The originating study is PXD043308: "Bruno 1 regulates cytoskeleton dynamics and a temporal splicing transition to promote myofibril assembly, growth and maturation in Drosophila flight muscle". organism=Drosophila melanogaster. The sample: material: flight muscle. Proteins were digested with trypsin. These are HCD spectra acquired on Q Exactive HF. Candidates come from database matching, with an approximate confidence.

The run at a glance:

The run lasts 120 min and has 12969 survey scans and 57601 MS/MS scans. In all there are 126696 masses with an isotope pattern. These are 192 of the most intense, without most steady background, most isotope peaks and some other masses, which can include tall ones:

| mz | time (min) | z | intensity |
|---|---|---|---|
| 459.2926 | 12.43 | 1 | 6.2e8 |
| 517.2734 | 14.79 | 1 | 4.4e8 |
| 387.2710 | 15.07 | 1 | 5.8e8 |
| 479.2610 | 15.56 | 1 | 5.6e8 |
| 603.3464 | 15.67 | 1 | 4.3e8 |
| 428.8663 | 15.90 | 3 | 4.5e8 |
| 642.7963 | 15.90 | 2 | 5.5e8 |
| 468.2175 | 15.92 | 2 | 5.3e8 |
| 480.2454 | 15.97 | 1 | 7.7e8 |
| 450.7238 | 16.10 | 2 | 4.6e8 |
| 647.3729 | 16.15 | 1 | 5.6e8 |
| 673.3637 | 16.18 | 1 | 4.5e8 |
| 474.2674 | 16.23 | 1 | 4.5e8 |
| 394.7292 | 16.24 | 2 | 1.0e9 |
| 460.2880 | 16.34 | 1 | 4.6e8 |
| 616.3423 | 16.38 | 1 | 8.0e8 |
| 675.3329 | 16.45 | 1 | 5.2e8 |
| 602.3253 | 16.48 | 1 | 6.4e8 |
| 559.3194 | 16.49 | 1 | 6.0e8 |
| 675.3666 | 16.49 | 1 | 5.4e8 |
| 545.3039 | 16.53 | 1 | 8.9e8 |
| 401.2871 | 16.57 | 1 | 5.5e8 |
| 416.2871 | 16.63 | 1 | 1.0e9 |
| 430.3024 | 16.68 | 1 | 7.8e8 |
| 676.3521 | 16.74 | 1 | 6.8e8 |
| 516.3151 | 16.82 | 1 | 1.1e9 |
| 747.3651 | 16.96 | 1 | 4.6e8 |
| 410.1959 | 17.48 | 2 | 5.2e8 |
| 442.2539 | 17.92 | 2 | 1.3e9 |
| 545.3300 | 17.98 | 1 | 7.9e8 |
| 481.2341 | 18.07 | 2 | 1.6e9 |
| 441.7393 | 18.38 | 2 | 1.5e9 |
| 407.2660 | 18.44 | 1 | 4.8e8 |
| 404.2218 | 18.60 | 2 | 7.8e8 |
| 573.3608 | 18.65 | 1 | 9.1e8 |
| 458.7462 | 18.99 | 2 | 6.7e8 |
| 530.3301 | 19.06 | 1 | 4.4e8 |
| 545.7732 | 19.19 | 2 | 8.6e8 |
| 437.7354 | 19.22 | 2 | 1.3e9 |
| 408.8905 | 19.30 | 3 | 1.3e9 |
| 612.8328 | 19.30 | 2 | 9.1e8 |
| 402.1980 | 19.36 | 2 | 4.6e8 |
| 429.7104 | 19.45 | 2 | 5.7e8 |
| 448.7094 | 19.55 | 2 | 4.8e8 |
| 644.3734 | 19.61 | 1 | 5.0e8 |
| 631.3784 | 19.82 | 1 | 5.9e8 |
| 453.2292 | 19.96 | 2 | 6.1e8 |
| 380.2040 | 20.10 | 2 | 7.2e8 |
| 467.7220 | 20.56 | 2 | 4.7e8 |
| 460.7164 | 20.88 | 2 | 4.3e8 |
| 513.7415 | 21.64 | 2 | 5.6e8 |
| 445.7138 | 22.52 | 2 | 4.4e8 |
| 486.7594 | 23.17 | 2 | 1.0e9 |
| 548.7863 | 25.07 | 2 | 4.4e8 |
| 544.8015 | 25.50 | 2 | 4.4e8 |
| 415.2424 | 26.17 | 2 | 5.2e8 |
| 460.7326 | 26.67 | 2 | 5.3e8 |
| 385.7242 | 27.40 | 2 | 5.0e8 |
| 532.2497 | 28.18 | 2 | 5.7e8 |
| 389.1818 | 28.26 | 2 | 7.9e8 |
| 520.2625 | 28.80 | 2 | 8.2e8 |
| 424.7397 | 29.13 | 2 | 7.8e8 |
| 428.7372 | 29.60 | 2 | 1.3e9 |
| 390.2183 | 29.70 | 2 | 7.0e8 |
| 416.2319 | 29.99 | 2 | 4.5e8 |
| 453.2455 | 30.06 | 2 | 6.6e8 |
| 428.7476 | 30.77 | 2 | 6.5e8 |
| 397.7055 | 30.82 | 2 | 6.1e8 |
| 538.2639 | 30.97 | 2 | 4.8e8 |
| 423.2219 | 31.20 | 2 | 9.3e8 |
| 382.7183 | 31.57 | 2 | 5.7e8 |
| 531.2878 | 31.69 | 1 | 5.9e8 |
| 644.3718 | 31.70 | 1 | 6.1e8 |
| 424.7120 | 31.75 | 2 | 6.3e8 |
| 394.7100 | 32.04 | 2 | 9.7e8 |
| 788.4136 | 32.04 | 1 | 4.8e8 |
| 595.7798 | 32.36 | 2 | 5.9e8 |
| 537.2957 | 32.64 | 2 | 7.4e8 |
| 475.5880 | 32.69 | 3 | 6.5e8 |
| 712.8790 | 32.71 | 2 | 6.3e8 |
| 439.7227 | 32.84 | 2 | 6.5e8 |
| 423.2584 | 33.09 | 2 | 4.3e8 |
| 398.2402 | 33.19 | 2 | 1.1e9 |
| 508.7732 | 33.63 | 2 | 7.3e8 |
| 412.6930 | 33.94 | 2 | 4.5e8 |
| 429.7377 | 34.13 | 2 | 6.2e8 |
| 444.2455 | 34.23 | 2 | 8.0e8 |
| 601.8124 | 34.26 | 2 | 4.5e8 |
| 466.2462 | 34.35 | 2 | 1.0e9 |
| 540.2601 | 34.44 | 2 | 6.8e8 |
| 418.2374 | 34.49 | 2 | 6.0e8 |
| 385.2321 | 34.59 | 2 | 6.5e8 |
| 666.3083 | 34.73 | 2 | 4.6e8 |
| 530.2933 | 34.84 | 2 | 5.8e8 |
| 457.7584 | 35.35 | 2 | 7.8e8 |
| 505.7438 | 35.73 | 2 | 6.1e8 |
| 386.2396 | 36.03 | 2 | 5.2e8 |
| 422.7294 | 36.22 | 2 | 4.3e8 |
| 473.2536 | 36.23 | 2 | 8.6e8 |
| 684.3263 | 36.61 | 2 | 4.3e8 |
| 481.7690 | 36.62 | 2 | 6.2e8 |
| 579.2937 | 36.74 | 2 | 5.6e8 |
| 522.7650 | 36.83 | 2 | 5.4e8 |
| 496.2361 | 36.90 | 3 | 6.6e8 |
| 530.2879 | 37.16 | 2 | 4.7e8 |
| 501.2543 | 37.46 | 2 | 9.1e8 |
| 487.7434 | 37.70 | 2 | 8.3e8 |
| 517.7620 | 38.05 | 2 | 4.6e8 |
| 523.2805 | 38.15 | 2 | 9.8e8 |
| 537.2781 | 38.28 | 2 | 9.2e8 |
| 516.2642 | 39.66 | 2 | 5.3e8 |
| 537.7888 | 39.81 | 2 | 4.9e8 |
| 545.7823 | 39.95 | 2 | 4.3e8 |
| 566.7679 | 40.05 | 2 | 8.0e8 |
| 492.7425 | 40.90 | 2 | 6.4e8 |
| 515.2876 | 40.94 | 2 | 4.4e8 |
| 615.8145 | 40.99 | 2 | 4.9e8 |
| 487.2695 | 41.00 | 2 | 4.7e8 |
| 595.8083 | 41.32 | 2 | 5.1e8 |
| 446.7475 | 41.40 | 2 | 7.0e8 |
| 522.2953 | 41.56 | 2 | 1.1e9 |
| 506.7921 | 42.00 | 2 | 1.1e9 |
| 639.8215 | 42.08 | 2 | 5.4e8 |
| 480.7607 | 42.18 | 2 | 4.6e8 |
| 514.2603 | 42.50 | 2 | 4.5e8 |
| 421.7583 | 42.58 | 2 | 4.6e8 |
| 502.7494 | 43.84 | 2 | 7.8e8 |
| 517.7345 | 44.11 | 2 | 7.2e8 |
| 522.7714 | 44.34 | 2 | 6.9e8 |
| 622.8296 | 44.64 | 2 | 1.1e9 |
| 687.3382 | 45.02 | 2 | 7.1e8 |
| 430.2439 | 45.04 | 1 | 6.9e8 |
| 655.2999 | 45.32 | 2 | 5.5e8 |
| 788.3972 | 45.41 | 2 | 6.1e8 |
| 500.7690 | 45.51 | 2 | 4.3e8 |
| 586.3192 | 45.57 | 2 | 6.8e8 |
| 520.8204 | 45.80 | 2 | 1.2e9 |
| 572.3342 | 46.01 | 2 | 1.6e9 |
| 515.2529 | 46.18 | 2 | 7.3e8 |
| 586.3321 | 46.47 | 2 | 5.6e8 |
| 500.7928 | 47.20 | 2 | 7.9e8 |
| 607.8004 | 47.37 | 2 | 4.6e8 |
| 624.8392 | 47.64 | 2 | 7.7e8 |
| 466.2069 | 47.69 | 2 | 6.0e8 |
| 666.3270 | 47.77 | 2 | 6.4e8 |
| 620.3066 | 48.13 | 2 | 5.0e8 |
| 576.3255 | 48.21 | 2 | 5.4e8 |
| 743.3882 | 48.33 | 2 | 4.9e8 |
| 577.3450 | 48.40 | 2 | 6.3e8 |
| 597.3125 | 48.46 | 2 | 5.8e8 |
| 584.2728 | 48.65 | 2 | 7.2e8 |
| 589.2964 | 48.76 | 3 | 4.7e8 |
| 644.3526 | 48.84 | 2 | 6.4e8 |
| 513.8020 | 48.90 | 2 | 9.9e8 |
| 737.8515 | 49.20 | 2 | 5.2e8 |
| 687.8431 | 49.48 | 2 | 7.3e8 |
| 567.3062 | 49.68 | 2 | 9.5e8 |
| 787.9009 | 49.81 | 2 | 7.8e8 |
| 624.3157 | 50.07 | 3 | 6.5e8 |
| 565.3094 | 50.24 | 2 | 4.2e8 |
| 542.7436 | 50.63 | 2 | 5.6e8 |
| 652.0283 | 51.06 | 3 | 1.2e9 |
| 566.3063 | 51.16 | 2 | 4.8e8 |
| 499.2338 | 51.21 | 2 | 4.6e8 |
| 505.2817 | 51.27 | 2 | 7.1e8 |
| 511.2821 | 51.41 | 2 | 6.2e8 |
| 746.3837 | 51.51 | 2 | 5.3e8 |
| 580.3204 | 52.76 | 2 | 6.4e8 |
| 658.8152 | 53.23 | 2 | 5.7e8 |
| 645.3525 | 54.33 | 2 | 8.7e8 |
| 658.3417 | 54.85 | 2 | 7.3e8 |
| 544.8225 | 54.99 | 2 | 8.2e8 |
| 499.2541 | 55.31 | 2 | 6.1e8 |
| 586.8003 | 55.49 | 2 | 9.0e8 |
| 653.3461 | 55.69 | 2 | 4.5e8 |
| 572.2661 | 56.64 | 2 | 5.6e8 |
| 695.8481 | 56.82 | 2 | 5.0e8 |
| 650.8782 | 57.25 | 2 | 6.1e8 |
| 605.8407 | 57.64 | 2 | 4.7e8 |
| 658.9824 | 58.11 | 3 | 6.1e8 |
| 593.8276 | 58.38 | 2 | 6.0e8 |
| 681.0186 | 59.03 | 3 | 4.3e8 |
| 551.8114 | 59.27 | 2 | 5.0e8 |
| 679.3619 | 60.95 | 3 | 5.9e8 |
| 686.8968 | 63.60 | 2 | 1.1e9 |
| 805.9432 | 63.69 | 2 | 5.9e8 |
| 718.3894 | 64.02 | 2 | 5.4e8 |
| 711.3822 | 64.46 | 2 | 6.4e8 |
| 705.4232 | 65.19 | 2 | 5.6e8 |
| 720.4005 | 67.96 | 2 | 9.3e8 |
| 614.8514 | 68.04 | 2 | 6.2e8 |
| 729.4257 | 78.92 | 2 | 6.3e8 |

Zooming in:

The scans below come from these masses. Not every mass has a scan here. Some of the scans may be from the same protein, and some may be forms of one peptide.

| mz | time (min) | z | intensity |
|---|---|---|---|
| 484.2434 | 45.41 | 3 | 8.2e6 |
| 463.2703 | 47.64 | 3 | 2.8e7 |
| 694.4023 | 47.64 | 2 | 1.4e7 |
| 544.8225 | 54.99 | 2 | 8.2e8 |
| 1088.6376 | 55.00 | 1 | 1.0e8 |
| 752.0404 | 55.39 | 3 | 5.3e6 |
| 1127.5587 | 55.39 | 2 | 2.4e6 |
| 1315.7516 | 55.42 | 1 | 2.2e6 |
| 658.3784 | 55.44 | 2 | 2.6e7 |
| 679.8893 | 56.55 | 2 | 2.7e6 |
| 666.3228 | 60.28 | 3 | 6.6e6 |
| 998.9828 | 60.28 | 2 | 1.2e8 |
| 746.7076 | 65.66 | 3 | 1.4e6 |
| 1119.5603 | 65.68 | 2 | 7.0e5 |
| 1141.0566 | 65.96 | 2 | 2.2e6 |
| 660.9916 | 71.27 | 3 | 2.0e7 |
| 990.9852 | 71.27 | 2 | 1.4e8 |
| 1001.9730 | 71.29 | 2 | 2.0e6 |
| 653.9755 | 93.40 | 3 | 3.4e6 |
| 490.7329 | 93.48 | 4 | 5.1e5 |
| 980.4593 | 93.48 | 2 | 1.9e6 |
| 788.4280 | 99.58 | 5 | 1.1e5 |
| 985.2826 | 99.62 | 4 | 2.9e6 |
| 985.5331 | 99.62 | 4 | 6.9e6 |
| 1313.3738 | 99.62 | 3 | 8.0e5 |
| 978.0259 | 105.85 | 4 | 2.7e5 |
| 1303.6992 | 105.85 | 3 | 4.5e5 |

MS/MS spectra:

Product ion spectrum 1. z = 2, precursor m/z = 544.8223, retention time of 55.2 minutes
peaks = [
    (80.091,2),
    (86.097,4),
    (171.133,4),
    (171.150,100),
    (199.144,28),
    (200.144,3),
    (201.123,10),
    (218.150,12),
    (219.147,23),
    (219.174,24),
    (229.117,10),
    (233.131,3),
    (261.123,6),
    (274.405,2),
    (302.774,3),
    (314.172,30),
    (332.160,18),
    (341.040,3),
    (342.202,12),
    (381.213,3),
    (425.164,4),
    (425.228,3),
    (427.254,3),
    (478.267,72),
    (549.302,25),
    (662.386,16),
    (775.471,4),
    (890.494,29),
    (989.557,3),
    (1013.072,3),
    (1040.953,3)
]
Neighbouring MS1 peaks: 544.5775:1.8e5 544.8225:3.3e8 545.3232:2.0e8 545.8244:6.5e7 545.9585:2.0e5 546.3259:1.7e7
Matches:
1) VVDLLAPYAK (0.99)
Marked peaks: 86.10 immonium L/I, 171.15 a2, 199.14 b2, 201.12 y2-NH3, 218.15 y2, 229.12 int. DL, 233.13 int. PY-CO, 261.12 int. PY, 314.17 b3, 332.16 int. APY, 342.20 int. DLL, 381.21 y3, 427.25 b4, 478.27 y4, 549.30 y5, 662.39 y6, 775.47 y7, 890.49 y8

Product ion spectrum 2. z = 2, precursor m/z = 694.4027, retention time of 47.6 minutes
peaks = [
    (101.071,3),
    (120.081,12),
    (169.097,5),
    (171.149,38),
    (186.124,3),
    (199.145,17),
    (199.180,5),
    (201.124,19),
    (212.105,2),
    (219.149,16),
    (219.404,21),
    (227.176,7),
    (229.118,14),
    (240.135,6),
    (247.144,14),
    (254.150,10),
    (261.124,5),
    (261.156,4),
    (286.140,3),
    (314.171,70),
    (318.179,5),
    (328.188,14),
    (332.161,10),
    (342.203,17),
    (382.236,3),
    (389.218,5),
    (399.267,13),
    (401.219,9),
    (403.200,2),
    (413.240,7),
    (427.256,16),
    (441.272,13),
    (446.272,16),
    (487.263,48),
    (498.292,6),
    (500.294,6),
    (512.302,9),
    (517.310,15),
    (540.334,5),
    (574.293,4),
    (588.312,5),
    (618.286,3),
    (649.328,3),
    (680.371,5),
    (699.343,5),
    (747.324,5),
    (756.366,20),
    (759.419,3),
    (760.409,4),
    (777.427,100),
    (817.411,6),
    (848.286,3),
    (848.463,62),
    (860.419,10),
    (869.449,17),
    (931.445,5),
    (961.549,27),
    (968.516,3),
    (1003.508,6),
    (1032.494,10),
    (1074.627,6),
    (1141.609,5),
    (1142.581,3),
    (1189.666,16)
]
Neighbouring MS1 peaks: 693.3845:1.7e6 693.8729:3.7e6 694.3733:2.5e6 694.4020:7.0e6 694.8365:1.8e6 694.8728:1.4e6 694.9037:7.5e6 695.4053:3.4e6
Matches:
1) VVDLLAPYAKGGK[+57.0215] (0.35)
2) VVDLLAPYAK[+57.0215]GGK (0.35)
Marked peaks, taking the likeliest candidate: 169.10 int. AP, 171.15 a2, 186.12 y1-H2O, 199.15 b2, 199.18 int. LL-CO, 201.12 int. DL-CO, 227.18 int. LL, 229.12 int. DL, 261.12 int. PY, 261.16 y2, 314.17 b3, 318.18 y3, 328.19 int. VDL, 332.16 int. APY, 342.20 int. DLL, 389.22 y7^2, 403.20 int. APYA, 413.24 int. DLLA, 427.26 b4, 441.27 int. VDLL, 446.27 y4, 517.31 y5, 540.33 b5, 680.37 y6, 760.41 y7-NH3, 777.43 y7, 848.46 y8, 961.55 y9, 1074.63 y10, 1189.67 y11

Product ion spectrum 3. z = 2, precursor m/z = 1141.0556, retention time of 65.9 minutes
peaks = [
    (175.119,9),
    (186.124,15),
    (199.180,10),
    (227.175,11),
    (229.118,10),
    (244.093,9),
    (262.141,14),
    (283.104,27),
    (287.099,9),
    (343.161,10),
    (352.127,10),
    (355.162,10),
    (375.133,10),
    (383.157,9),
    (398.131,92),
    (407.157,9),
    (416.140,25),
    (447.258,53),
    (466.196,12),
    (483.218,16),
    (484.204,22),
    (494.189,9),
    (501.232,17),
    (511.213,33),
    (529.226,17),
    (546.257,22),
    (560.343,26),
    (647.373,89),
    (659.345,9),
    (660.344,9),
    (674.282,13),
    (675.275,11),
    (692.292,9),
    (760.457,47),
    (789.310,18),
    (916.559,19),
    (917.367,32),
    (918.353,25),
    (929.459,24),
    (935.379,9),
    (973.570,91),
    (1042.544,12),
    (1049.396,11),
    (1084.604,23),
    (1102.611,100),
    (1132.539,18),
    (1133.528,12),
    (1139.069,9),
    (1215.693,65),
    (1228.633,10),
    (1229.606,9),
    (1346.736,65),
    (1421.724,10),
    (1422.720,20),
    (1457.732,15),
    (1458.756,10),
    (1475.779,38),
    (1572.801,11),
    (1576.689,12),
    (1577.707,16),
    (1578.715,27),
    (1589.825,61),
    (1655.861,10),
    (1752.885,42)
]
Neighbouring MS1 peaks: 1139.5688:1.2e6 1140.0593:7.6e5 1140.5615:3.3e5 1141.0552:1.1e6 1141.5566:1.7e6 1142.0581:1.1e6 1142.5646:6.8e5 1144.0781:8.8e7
Matches:
1) EGNDLYNEMIEGGVISLK[+57.0215]DK (0.75)
Marked peaks: 229.12 int. DL, 244.09 int. NE, 262.14 y2, 283.10 b3-H2O, 287.10 int. GND, 343.16 int. NDL, 375.13 int. NEM, 398.13 b4-H2O, 407.16 int. YNE, 416.14 b4, 447.26 y3, 501.23 a5, 511.21 b5-H2O, 529.23 b5, 560.34 y4, 647.37 y5, 674.28 b6-H2O, 692.29 b6, 760.46 y6, 789.31 b7-NH3, 917.37 b8-H2O, 918.35 b8-NH3, 935.38 b8, 973.57 y9, 1049.40 b9-NH3, 1084.60 y10-H2O, 1102.61 y10, 1132.54 precursor-NH3^2, 1215.69 y11, 1346.74 y12, 1458.76 y13-NH3, 1475.78 y13, 1572.80 y14-NH3, 1589.83 y14, 1752.89 y15

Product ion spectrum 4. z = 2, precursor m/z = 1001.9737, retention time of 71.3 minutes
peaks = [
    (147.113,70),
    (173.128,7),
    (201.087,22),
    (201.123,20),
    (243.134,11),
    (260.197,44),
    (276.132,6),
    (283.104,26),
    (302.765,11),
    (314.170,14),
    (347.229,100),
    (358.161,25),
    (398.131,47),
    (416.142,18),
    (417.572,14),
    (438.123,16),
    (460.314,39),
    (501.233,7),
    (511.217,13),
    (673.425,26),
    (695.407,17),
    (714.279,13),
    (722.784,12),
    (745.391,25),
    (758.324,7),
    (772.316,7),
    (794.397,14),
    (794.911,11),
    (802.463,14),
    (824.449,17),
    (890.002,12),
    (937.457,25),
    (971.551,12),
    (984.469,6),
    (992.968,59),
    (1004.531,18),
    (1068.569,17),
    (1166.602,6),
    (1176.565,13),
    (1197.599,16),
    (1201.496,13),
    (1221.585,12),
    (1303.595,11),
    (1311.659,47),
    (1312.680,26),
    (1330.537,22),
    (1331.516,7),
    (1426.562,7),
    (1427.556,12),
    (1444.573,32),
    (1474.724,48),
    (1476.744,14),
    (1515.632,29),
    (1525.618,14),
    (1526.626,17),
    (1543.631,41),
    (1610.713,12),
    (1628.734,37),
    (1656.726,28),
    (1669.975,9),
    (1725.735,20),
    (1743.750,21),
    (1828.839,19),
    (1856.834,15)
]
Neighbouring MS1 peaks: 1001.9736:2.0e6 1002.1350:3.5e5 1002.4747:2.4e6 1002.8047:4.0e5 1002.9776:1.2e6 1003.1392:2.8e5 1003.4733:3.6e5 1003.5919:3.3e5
Matches:
1) EGNDLYNEMIEGGVISLK plus a sodium ion in place of a proton (+21.982 Da), site not determined (0.90)
Marked peaks: 147.11 y1, 173.13 int. IS-CO, 201.12 int. IS, 243.13 int. IE, 260.20 y2, 283.10 b3-H2O, 347.23 y3, 398.13 b4-H2O, 416.14 b4, 460.31 y4, 511.22 b5-H2O, 673.43 y7, 802.46 y8, 937.46 y17^2, 992.97 precursor-H2O^2, 1311.66 y12, 1330.54 b11, 1426.56 b13-H2O, 1427.56 b13-H2O+i, 1444.57 b13, 1474.72 y13, 1515.63 a14, 1525.62 b14-H2O, 1526.63 b14-H2O+i, 1543.63 b14, 1628.73 a15, 1656.73 b15, 1725.74 b16-H2O, 1743.75 b16, 1828.84 a17, 1856.83 b17

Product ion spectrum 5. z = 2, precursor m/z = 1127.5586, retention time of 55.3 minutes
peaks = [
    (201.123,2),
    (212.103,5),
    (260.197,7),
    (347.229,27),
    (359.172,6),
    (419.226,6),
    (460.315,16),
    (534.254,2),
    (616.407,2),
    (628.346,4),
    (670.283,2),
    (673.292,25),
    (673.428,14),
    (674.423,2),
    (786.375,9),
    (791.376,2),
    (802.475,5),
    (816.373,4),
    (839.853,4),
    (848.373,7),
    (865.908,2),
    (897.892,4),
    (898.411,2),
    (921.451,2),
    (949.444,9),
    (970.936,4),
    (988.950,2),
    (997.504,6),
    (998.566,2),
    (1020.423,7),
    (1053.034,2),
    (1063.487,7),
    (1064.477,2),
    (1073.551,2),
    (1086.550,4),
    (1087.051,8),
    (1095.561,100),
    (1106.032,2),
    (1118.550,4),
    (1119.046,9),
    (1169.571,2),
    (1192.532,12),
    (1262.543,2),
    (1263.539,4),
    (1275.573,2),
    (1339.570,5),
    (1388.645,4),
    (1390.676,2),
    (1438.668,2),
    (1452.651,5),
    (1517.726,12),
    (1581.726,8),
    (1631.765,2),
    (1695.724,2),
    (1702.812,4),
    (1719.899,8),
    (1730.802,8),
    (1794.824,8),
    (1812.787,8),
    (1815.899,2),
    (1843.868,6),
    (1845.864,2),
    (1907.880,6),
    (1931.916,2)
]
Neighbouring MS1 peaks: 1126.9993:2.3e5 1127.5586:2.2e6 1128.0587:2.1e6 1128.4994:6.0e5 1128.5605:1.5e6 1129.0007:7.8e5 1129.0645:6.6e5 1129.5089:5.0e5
Compared with scan 4, this peptide measures about 251.17 Da heavier. Recurring here: scan 4's y2, y3, y4, y7 and y8. Shifted by that mass: scan 4's b13 to 1695.72 (b15 here), b14 to 1794.82 (b16 here), b15 to 1907.88 (b17 here).
Matches:
1) TREGNDLYNEM[+15.9949]IEGGVISLK (0.99)
Marked peaks: 201.12 int. IS, 260.20 y2, 347.23 y3, 460.32 y4, 616.41 y6, 670.28 b11^2, 673.29 b6, 673.43 y7, 786.38 b7, 802.48 y8, 839.85 b15-NH3^2, 848.37 b15^2, 897.89 b16^2, 921.45 a8, 949.44 b8, 988.95 b18-H2O^2, 1063.49 b9, 1095.56 precursor-CH4SO^2, 1118.55 precursor-H2O^2, 1119.05 precursor-NH3^2, 1192.53 b10, 1275.57 b11-CH4SO, 1339.57 b11, 1388.65 b12-CH4SO, 1452.65 b12, 1695.72 b15, 1730.80 b16-CH4SO, 1794.82 b16, 1907.88 b17

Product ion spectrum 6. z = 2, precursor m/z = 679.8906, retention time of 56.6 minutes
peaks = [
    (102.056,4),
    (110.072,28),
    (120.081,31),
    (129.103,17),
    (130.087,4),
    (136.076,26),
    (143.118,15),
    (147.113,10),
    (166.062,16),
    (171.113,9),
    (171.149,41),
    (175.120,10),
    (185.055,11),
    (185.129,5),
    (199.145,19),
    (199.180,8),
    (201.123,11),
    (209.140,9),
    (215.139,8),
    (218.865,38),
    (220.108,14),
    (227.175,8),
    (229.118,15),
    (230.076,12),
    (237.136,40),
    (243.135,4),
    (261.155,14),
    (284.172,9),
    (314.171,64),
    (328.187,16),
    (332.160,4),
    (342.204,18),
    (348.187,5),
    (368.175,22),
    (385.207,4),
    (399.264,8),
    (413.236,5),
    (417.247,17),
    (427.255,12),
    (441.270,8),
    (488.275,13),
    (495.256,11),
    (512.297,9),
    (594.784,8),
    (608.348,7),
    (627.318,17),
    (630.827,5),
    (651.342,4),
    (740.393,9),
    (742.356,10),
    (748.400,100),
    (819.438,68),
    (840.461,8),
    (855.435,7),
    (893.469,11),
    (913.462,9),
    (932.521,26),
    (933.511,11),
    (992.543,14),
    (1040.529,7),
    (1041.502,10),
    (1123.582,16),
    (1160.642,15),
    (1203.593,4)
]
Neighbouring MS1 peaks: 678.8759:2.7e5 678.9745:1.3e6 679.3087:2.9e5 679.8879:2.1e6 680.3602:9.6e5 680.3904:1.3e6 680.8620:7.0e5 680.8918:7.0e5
Against scan 1, this peptide measures about 270.14 Da heavier. Recurring here: that scan's b2, b3 and b4. Moved by the same mass: that scan's y3 to 651.34 (y6 here), y4 to 748.40 (y7 here), y5 to 819.44 (y8 here), y6 to 932.52 (y9 here), y8 to 1160.64 (y11 here).
Matches:
1) VVDLLAPYAK[+27.9949]GGK (0.90)
Marked peaks: 129.10 y1-H2O, 130.09 y1-NH3, 136.08 immonium Y, 147.11 y1, 171.15 a2, 185.13 int. LA, 199.15 b2, 199.18 int. LL-CO, 201.12 int. DL-CO, 227.18 int. LL, 229.12 int. DL, 261.16 y3, 314.17 b3, 328.19 int. VDL, 332.16 int. APY, 342.20 int. DLL, 399.26 a4, 417.25 y4, 427.26 b4, 441.27 int. VDLL, 651.34 y6, 748.40 y7, 819.44 y8, 932.52 y9, 1160.64 y11

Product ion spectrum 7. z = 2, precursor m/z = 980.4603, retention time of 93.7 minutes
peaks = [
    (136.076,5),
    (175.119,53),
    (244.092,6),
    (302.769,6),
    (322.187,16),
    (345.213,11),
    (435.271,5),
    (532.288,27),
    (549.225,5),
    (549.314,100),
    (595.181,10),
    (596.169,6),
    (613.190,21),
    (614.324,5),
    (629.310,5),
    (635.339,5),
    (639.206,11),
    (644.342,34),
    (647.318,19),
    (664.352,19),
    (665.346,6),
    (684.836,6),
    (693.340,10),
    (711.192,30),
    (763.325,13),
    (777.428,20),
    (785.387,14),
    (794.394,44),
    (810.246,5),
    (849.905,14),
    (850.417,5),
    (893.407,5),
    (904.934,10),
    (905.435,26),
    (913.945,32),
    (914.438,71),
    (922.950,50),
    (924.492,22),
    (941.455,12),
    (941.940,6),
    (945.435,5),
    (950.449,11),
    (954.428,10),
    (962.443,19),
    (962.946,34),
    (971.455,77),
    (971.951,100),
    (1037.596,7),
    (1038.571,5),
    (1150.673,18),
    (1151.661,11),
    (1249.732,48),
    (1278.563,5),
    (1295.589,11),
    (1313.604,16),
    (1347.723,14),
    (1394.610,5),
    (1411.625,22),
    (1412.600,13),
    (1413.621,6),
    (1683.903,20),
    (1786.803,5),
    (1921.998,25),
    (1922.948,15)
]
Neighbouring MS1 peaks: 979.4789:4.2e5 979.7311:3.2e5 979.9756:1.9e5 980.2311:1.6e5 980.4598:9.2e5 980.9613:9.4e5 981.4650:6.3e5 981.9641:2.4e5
Matches:
1) DQEGQDVLLFIDNIFR plus a calcium ion in place of two protons (+37.947 Da), site not determined (0.90)
Marked peaks: 175.12 y1, 244.09 b2, 322.19 y2, 435.27 y3, 532.29 y4-NH3, 549.31 y4, 596.17 b5, 647.32 y5-NH3, 664.35 y5, 711.19 b6, 777.43 y6, 810.25 b7, 849.91 y14-H2O^2, 850.42 y14-NH3^2, 913.95 y15-H2O^2, 914.44 y15-NH3^2, 922.95 y15^2, 924.49 y7, 971.46 precursor-H2O^2, 971.95 precursor-NH3^2, 1037.60 y8, 1150.67 y9, 1249.73 y10, 1278.56 b11-H2O, 1347.72 y11-NH3, 1411.63 b12

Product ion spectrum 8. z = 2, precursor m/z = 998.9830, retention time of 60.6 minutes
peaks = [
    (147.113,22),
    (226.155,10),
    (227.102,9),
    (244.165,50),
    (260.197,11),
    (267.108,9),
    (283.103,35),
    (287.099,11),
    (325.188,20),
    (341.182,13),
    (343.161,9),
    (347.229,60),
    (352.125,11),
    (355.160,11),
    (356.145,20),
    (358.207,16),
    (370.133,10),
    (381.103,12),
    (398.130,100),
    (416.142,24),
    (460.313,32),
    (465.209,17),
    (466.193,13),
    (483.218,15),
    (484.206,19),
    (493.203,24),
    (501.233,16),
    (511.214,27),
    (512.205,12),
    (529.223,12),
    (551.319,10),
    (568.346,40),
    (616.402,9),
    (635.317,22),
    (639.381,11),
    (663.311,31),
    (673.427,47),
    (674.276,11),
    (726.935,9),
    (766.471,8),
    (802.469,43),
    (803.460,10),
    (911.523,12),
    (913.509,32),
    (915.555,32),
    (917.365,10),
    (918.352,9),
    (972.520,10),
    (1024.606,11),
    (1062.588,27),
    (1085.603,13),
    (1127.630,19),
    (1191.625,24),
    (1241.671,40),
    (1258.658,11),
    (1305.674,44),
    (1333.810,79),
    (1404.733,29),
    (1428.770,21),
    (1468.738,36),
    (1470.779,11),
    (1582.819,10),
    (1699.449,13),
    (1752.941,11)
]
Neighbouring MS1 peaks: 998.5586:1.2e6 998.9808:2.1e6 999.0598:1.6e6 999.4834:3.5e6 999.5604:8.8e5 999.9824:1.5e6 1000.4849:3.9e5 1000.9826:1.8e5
Against scan 5, the neutral mass is about 257.15 Da lighter. Recurring here: scan 5's y2, y3, y4, y6, y7 and y8. Shifted by that mass: that scan's b6 to 416.14 (b4 here), b7 to 529.22 (b5 here).
Matches:
1) EGNDLYNEM[+15.9949]IEGGVISLK (0.99)
Marked peaks: 147.11 y1, 260.20 y2, 283.10 b3-H2O, 287.10 int. GND, 343.16 int. NDL, 347.23 y3, 398.13 b4-H2O, 416.14 b4, 460.31 y4, 501.23 a5, 511.21 b5-H2O, 529.22 b5, 616.40 y6, 673.43 y7, 674.28 b6-H2O, 802.47 y8, 915.56 y9, 917.37 b8-H2O, 918.35 b8-NH3, 1062.59 y10, 1127.63 y11-CH4SO, 1191.63 y11, 1241.67 y12-CH4SO, 1305.67 y12, 1404.73 y13-CH4SO, 1468.74 y13

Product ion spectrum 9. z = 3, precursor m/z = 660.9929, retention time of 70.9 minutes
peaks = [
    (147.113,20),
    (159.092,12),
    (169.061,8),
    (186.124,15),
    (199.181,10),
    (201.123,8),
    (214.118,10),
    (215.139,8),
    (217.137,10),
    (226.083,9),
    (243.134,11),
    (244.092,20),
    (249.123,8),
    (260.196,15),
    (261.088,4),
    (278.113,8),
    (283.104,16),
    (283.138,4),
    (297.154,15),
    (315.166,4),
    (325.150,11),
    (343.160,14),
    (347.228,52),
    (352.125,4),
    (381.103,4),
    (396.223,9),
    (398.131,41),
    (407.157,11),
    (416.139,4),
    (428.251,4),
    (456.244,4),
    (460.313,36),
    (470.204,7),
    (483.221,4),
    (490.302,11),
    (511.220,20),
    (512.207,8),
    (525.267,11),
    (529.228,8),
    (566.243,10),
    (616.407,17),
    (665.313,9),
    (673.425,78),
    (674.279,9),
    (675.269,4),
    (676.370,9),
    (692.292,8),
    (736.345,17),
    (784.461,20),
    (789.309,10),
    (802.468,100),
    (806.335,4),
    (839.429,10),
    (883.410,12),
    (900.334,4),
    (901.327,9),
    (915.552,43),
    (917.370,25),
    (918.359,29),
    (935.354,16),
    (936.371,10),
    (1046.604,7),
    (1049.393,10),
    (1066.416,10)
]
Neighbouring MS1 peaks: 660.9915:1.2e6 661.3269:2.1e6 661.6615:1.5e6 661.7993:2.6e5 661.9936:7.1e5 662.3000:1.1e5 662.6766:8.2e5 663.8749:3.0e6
Relative to scan 8, the neutral mass is about 15.99 Da lighter. The peaks in common include that scan's y1, y2, y3, y4, y6, y7, y8 and y9. Shifted by that mass: that scan's y10 to 1046.60.
Matches:
1) EGNDLYNEMIEGGVISLK (0.99)
Marked peaks: 147.11 y1, 169.06 b2-H2O, 201.12 int. IS, 214.12 int. GGV, 215.14 int. IE-CO, 226.08 int. NE-H2O, 243.13 int. IE, 244.09 int. NE, 260.20 y2, 278.11 int. YN, 283.10 b3-H2O, 343.16 int. NDL, 347.23 y3, 398.13 b4-H2O, 407.16 int. YNE, 416.14 b4, 460.31 y4, 511.22 b5-H2O, 512.21 b5-NH3, 529.23 b5, 616.41 y6, 673.43 y7, 674.28 b6-H2O, 675.27 b6-NH3, 692.29 b6, 784.46 y8-H2O, 789.31 b7-NH3, 802.47 y8, 806.34 b7, 915.55 y9, 917.37 b8-H2O, 918.36 b8-NH3, 1046.60 y10, 1049.39 b9-NH3, 1066.42 b9

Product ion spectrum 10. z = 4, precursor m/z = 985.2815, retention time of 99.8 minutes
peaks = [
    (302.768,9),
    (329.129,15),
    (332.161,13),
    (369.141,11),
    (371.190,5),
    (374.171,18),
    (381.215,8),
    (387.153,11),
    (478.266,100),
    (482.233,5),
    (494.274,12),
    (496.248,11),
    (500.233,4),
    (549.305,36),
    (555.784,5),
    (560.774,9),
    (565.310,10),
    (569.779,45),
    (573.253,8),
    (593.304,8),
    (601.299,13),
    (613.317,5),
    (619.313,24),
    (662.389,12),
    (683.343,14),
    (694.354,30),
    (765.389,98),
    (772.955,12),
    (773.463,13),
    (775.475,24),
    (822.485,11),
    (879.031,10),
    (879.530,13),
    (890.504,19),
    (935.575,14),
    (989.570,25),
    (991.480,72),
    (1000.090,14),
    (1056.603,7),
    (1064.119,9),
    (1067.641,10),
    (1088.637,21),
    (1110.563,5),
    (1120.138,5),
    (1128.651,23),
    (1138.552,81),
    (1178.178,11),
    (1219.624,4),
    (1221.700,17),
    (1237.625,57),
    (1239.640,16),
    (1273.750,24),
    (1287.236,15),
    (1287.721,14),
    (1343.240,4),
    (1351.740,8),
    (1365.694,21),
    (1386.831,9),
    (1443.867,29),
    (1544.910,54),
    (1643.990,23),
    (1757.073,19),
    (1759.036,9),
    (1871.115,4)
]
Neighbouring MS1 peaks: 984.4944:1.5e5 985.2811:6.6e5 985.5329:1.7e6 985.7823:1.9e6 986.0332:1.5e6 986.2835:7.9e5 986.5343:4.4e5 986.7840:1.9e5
Relative to scan 1, the neutral mass is about 2849.47 Da heavier. Shared peaks include scan 1's y3, y4, y5, y6, y7 and y8.
Matches:
1) TAAIHAEAPEFVQMSVEQEILVTGIK[+57.0215]VVDLLAPYAK (0.90)
Marked peaks: 332.16 int. APY, 369.14 int. EQE-H2O, 371.19 int. QEI, 374.17 int. PEF, 381.22 y3, 387.15 int. EQE, 478.27 y4, 494.27 b5, 496.25 b10^2, 500.23 int. EQEI, 549.31 y5, 560.77 b11-H2O^2, 565.31 b6, 569.78 b11^2, 601.30 int. PEFVQ, 619.31 b12^2, 662.39 y6, 683.34 b13^2, 694.35 b7, 765.39 b8, 772.96 y14^2, 773.46 y14^2+i, 775.48 y7, 822.49 y15^2, 879.03 y16^2, 879.53 y16^2+i, 890.50 y8, 935.58 y17^2, 989.57 y9, 991.48 b10, 1000.09 y18^2, 1064.12 y19^2, 1088.64 y10, 1110.56 a11, 1120.14 y20-NH3^2, 1128.65 y20^2, 1138.55 b11, 1178.18 y21^2, 1219.62 b12-H2O, 1221.70 y22^2, 1237.63 b12, 1273.75 y11, 1287.24 y23^2, 1365.69 b13, 1386.83 y12, 1443.87 y13, 1544.91 y14, 1643.99 y15, 1757.07 y16

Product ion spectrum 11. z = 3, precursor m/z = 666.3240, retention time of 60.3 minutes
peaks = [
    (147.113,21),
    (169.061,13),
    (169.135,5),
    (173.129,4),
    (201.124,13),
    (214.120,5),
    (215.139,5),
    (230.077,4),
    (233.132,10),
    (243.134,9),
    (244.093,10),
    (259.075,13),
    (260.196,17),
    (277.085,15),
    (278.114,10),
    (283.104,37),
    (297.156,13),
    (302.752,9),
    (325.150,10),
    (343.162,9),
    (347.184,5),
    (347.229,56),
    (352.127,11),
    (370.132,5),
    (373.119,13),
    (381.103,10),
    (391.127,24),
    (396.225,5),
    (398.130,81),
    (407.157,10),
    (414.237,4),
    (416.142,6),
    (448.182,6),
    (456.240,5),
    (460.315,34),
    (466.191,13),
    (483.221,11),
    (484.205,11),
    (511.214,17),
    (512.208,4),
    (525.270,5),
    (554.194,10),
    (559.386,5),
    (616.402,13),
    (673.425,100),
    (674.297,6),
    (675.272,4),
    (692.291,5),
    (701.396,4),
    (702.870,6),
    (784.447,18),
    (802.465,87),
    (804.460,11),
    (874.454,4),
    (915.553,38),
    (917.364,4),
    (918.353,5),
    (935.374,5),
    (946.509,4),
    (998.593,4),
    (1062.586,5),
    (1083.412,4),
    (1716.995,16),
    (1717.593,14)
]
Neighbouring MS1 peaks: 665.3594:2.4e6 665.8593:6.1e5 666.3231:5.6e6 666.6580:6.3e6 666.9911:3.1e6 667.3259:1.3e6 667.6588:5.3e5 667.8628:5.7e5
Same neutral mass as scan 8, in a different charge state and at about the same time. The peaks in common include scan 8's y2, y3, y4, y6, y7, y8, y9 and y10.
Matches:
1) EGNDLYNEM[+15.9949]IEGGVISLK (0.99)
Marked peaks: 147.11 y1, 169.06 b2-H2O, 173.13 int. IS-CO, 201.12 int. IS, 214.12 int. GGV, 215.14 int. IE-CO, 230.08 int. ND, 243.13 int. IE, 244.09 int. NE, 259.08 int. EM[+15.9949]-H2O, 260.20 y2, 277.09 int. EM[+15.9949], 278.11 int. YN, 283.10 b3-H2O, 343.16 int. NDL, 347.23 y3, 373.12 int. NEM[+15.9949]-H2O, 391.13 int. NEM[+15.9949], 398.13 b4-H2O, 407.16 int. YNE, 416.14 b4, 460.32 y4, 511.21 b5-H2O, 554.19 int. YNEM[+15.9949], 559.39 y5, 616.40 y6, 673.43 y7, 692.29 b6, 802.47 y8, 915.55 y9, 917.36 b8-H2O, 918.35 b8-NH3, 935.37 b8, 998.59 y10-CH4SO, 1062.59 y10

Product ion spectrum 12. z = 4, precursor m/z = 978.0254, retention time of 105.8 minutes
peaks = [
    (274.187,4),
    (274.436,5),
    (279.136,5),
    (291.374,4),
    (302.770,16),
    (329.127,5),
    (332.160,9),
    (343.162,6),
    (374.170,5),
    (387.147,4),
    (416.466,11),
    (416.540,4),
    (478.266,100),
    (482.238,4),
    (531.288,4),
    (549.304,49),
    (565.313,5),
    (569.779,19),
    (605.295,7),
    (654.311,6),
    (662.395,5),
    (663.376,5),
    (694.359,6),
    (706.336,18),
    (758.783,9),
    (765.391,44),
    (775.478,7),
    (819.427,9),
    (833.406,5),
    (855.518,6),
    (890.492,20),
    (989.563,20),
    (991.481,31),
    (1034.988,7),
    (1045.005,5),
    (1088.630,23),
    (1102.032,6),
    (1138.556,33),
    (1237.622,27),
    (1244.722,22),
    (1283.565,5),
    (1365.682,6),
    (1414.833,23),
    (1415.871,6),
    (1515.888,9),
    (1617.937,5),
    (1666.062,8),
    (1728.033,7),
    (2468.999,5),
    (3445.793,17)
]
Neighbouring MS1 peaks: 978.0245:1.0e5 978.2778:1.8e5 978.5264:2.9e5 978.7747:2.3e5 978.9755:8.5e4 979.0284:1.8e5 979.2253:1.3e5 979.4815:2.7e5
Against scan 10, the neutral mass is about 29.02 Da lighter. The peaks in common include scan 10's b13, y4, y5, y6, y7, y8, y9 and y10. Moved by the same mass: that scan's y11 to 1244.72, y13 to 1414.83, y14 to 1515.89, y16 to 1728.03.
Matches:
1) TAAIHAEAPEFVQMSVEQEILVTGIK[+27.9949]VVDLLAPYAK (0.90)
Marked peaks: 332.16 int. APY, 374.17 int. PEF, 478.27 y4, 549.30 y5, 565.31 b6, 569.78 b11^2, 662.40 y6, 694.36 b7, 765.39 b8, 775.48 y7, 833.41 b16-NH3^2, 855.52 y16-H2O^2, 890.49 y8, 989.56 y9, 991.48 b10, 1034.99 b19^2, 1088.63 y10, 1138.56 b11, 1237.62 b12, 1244.72 y11, 1365.68 b13, 1414.83 y13, 1515.89 y14, 1728.03 y16

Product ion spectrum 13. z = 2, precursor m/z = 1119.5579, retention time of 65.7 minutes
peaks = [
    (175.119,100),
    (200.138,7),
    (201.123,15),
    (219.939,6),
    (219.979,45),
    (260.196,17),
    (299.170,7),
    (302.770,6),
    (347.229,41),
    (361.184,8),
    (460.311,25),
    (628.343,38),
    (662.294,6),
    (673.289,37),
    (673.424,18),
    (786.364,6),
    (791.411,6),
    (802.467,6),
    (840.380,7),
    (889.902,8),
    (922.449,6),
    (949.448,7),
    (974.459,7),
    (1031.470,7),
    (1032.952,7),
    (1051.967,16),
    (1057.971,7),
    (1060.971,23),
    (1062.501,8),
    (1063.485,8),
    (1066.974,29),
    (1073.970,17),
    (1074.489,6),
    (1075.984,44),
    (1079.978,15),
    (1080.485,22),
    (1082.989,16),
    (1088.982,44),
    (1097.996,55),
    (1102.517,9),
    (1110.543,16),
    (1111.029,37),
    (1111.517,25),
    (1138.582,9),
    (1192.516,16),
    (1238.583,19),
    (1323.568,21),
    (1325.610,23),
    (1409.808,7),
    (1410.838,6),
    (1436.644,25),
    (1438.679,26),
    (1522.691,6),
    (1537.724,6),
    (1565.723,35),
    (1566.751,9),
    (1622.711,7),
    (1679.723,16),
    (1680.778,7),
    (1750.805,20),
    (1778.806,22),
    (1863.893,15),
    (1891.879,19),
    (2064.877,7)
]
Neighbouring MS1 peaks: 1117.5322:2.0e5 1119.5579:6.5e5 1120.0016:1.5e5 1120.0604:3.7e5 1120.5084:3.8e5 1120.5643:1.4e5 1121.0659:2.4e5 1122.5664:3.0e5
Relative to scan 5, the neutral mass is about 16.00 Da lighter. Shared peaks include scan 5's b8, b9, b10, y2, y3, y4, y7 and y8. Shifted by that mass, divided by the ion's charge: that scan's b11 to 1323.57, b11^2 to 662.29, b12 to 1436.64, b15 to 1679.72, b15^2 to 840.38.
Matches:
1) TREGNDLYNEMIEGGVISLK (0.99)
Marked peaks: 260.20 y2, 347.23 y3, 460.31 y4, 662.29 b11^2, 673.29 b6, 673.42 y7, 786.36 b7, 802.47 y8, 840.38 b15^2, 889.90 b16^2, 949.45 b8, 1063.49 b9, 1110.54 precursor-H2O^2, 1111.03 precursor-NH3^2, 1192.52 b10, 1323.57 b11, 1436.64 b12, 1622.71 b14, 1679.72 b15, 1750.81 a16, 1778.81 b16, 1863.89 a17, 1891.88 b17

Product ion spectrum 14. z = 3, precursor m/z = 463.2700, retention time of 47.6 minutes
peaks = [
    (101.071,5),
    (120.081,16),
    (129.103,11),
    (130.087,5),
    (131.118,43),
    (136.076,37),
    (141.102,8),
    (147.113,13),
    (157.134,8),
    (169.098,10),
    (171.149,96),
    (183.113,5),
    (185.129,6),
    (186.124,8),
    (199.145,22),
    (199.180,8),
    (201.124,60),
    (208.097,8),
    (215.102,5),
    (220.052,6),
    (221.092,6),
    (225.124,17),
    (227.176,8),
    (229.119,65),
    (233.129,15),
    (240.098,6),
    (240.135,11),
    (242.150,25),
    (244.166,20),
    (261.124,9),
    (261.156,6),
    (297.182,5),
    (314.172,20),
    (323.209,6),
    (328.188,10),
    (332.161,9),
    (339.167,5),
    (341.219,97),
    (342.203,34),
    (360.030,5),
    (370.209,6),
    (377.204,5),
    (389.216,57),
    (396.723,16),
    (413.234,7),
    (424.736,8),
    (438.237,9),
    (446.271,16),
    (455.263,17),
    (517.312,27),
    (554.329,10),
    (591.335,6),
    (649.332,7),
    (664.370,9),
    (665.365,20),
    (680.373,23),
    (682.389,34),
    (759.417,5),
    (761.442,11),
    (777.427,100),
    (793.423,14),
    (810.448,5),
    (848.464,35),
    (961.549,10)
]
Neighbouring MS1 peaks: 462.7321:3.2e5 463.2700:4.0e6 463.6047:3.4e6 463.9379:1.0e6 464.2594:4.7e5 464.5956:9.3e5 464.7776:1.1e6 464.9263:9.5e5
Against scan 6, this peptide measures about 29.02 Da heavier. Recurring here: that scan's b2, b3, y1 and y3. Shifted by that mass: that scan's y4 to 446.27, y6 to 680.37, y7 to 777.43, y8 to 848.46, y9 to 961.55.
Matches:
1) VVDLLAPYAK[+57.0215]GGK (0.75)
Marked peaks: 129.10 y1-H2O, 130.09 y1-NH3, 136.08 immonium Y, 147.11 y1, 171.15 a2, 186.12 y2-H2O, 199.15 b2, 261.16 y3, 314.17 b3, 328.19 int. VDL, 332.16 int. APY, 342.20 int. DLL, 389.22 y7^2, 424.74 y8^2, 446.27 y4, 517.31 y5, 680.37 y6, 777.43 y7, 848.46 y8, 961.55 y9

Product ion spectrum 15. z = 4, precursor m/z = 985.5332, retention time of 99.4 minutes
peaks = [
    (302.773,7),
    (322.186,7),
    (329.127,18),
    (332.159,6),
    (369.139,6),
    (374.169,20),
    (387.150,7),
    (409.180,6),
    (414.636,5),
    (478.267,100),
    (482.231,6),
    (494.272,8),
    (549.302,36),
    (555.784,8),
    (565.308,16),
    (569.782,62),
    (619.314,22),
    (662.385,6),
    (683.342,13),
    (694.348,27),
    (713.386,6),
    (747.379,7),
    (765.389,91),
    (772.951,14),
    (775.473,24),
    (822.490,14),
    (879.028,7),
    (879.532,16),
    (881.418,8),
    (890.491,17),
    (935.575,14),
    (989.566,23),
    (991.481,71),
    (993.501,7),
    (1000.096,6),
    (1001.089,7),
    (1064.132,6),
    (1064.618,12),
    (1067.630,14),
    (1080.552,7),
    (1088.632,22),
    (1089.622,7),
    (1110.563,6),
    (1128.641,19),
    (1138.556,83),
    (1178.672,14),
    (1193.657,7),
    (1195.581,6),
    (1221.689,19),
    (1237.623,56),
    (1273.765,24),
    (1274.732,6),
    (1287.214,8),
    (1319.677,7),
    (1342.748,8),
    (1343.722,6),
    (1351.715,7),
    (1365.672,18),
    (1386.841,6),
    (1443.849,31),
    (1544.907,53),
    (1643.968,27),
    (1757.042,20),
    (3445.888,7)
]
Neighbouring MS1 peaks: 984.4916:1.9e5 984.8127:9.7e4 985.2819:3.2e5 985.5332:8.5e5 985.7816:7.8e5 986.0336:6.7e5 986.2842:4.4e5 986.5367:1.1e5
Against scan 10, the neutral mass is about 1.01 Da heavier. Recurring here: that scan's b13^2, y4, y5, y6, y7, y8, y9 and y10. Moved by the same mass, divided by the ion's charge: that scan's y11 to 1274.73, y16^2 to 879.53, y19^2 to 1064.62, y21^2 to 1178.67.
Matches:
1) TAAIHAEAPEFVQMSVEQEILVTGIK[+58.0055]VVDLLAPYAK (0.70)
Marked peaks: 322.19 int. AIH, 332.16 int. APY, 369.14 int. EQE-H2O, 374.17 int. PEF, 387.15 int. EQE, 409.18 int. HAEA, 478.27 y4, 494.27 b5, 549.30 y5, 565.31 b6, 569.78 b11^2, 619.31 b12^2, 662.39 y6, 683.34 b13^2, 694.35 b7, 747.38 b8-H2O, 765.39 b8, 775.47 y7, 879.53 y16^2, 890.49 y8, 989.57 y9, 991.48 b10, 1064.62 y19^2, 1088.63 y10, 1110.56 a11, 1138.56 b11, 1178.67 y21^2, 1237.62 b12, 1274.73 y11, 1342.75 y24-H2O^2, 1365.67 b13

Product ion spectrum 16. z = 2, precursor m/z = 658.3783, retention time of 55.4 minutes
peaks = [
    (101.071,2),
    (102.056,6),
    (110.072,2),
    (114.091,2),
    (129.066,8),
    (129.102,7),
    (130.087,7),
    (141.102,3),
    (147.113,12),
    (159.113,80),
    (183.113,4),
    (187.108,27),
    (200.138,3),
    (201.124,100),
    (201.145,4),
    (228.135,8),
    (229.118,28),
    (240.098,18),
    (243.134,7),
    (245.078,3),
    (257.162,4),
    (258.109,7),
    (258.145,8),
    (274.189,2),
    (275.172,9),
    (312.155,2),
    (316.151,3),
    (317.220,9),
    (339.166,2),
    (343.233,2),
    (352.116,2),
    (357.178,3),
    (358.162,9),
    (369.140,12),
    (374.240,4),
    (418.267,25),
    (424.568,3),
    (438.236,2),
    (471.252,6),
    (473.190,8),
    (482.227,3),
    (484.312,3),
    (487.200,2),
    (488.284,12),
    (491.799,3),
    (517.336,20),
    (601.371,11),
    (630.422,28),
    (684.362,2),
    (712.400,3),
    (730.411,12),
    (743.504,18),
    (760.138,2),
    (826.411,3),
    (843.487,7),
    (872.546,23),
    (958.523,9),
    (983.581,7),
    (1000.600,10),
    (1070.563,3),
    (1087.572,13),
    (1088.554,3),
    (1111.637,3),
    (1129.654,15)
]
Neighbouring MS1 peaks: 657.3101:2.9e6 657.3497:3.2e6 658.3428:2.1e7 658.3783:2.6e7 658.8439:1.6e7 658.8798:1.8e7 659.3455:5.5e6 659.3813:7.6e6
Matches:
1) SVEQEILVTGIK (0.99)
Marked peaks: 101.07 immonium Q, 102.06 immonium E, 129.10 y1-H2O, 130.09 y1-NH3, 147.11 y1, 159.11 a2, 183.11 int. VT-H2O, 187.11 b2, 201.12 int. VT, 240.10 int. EQ-H2O, 243.13 int. EI, 258.11 int. EQ, 258.15 int. VTG, 316.15 b3, 317.22 y3, 339.17 int. VEQ-H2O, 357.18 int. VEQ, 418.27 y4, 491.80 y9-H2O^2, 517.34 y5, 630.42 y6, 743.50 y7, 872.55 y8, 983.58 y9-NH3, 1000.60 y9, 1111.64 y10-H2O, 1129.65 y10
Probable second peptide in the scan: DIEDLELNVQK (2+), giving 229.12 b2, 275.17 y2, 358.16 b3, 374.24 y3, 473.19 b4, 488.28 y4, 601.37 y5, 730.41 y6, 958.52 y8, 1087.57 y9

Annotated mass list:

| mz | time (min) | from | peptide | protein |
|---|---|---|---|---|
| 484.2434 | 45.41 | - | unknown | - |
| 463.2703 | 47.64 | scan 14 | VVDLLAPYAK[+57.0215]GGK (uncertain) | ATPsynbeta, if the peptide is right |
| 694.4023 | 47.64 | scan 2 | VVDLLAPYAKGGK[+57.0215] (only a guess) | ATPsynbeta, if the peptide is right |
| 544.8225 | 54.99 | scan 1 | VVDLLAPYAK | ATPsynbeta |
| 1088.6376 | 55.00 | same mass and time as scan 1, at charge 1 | VVDLLAPYAK | ATPsynbeta |
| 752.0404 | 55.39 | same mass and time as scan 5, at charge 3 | TREGNDLYNEM[+15.9949]IEGGVISLK | ATPsynbeta |
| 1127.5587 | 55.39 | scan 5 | TREGNDLYNEM[+15.9949]IEGGVISLK | ATPsynbeta |
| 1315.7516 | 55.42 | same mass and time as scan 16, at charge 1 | SVEQEILVTGIK | ATPsynbeta |
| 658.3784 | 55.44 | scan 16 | SVEQEILVTGIK | ATPsynbeta |
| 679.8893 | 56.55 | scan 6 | VVDLLAPYAK[+27.9949]GGK | ATPsynbeta |
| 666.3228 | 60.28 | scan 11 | EGNDLYNEM[+15.9949]IEGGVISLK | ATPsynbeta |
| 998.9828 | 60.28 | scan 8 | EGNDLYNEM[+15.9949]IEGGVISLK | ATPsynbeta |
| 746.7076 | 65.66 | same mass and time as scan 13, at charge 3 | TREGNDLYNEMIEGGVISLK | ATPsynbeta |
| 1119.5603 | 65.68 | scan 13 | TREGNDLYNEMIEGGVISLK | ATPsynbeta |
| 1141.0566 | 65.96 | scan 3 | EGNDLYNEMIEGGVISLK[+57.0215]DK (uncertain) | ATPsynbeta, if the peptide is right |
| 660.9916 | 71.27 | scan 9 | EGNDLYNEMIEGGVISLK | ATPsynbeta |
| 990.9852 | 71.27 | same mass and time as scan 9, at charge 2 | EGNDLYNEMIEGGVISLK | ATPsynbeta |
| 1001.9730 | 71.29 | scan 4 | EGNDLYNEMIEGGVISLK with a sodium ion in place of a proton (+21.982 Da); the site is not settled | ATPsynbeta |
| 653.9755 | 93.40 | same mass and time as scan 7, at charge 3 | DQEGQDVLLFIDNIFR plus a calcium ion in place of two protons (+37.947 Da), site not determined | ATPsynbeta |
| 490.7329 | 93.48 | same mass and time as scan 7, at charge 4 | DQEGQDVLLFIDNIFR + a calcium ion in place of two protons (+37.947 Da) (site open) | ATPsynbeta |
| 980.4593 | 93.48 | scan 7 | DQEGQDVLLFIDNIFR and a calcium ion in place of two protons (+37.947 Da), position not fixed by the fragments | ATPsynbeta |
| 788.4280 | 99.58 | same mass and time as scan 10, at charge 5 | TAAIHAEAPEFVQMSVEQEILVTGIK[+57.0215]VVDLLAPYAK | ATPsynbeta |
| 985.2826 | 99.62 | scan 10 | TAAIHAEAPEFVQMSVEQEILVTGIK[+57.0215]VVDLLAPYAK | ATPsynbeta |
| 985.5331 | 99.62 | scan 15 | TAAIHAEAPEFVQMSVEQEILVTGIK[+58.0055]VVDLLAPYAK (uncertain) | ATPsynbeta, if the peptide is right |
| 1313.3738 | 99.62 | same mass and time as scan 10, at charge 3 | TAAIHAEAPEFVQMSVEQEILVTGIK[+57.0215]VVDLLAPYAK | ATPsynbeta |
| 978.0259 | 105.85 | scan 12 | TAAIHAEAPEFVQMSVEQEILVTGIK[+27.9949]VVDLLAPYAK | ATPsynbeta |
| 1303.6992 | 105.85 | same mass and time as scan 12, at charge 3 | TAAIHAEAPEFVQMSVEQEILVTGIK[+27.9949]VVDLLAPYAK | ATPsynbeta |

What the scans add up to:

- Scans 1, 4, 5, 6, 7, 8, 9, 10, 11, 12, 13 and 16: 7 peptides of ATP synthase subunit beta, mitochondrial (ATPsynbeta, Q05825). These scans cover residues 140-178, 217-236 and 272-287 of its 505 residues. Scans 2, 3, 14 and 15 may belong here too.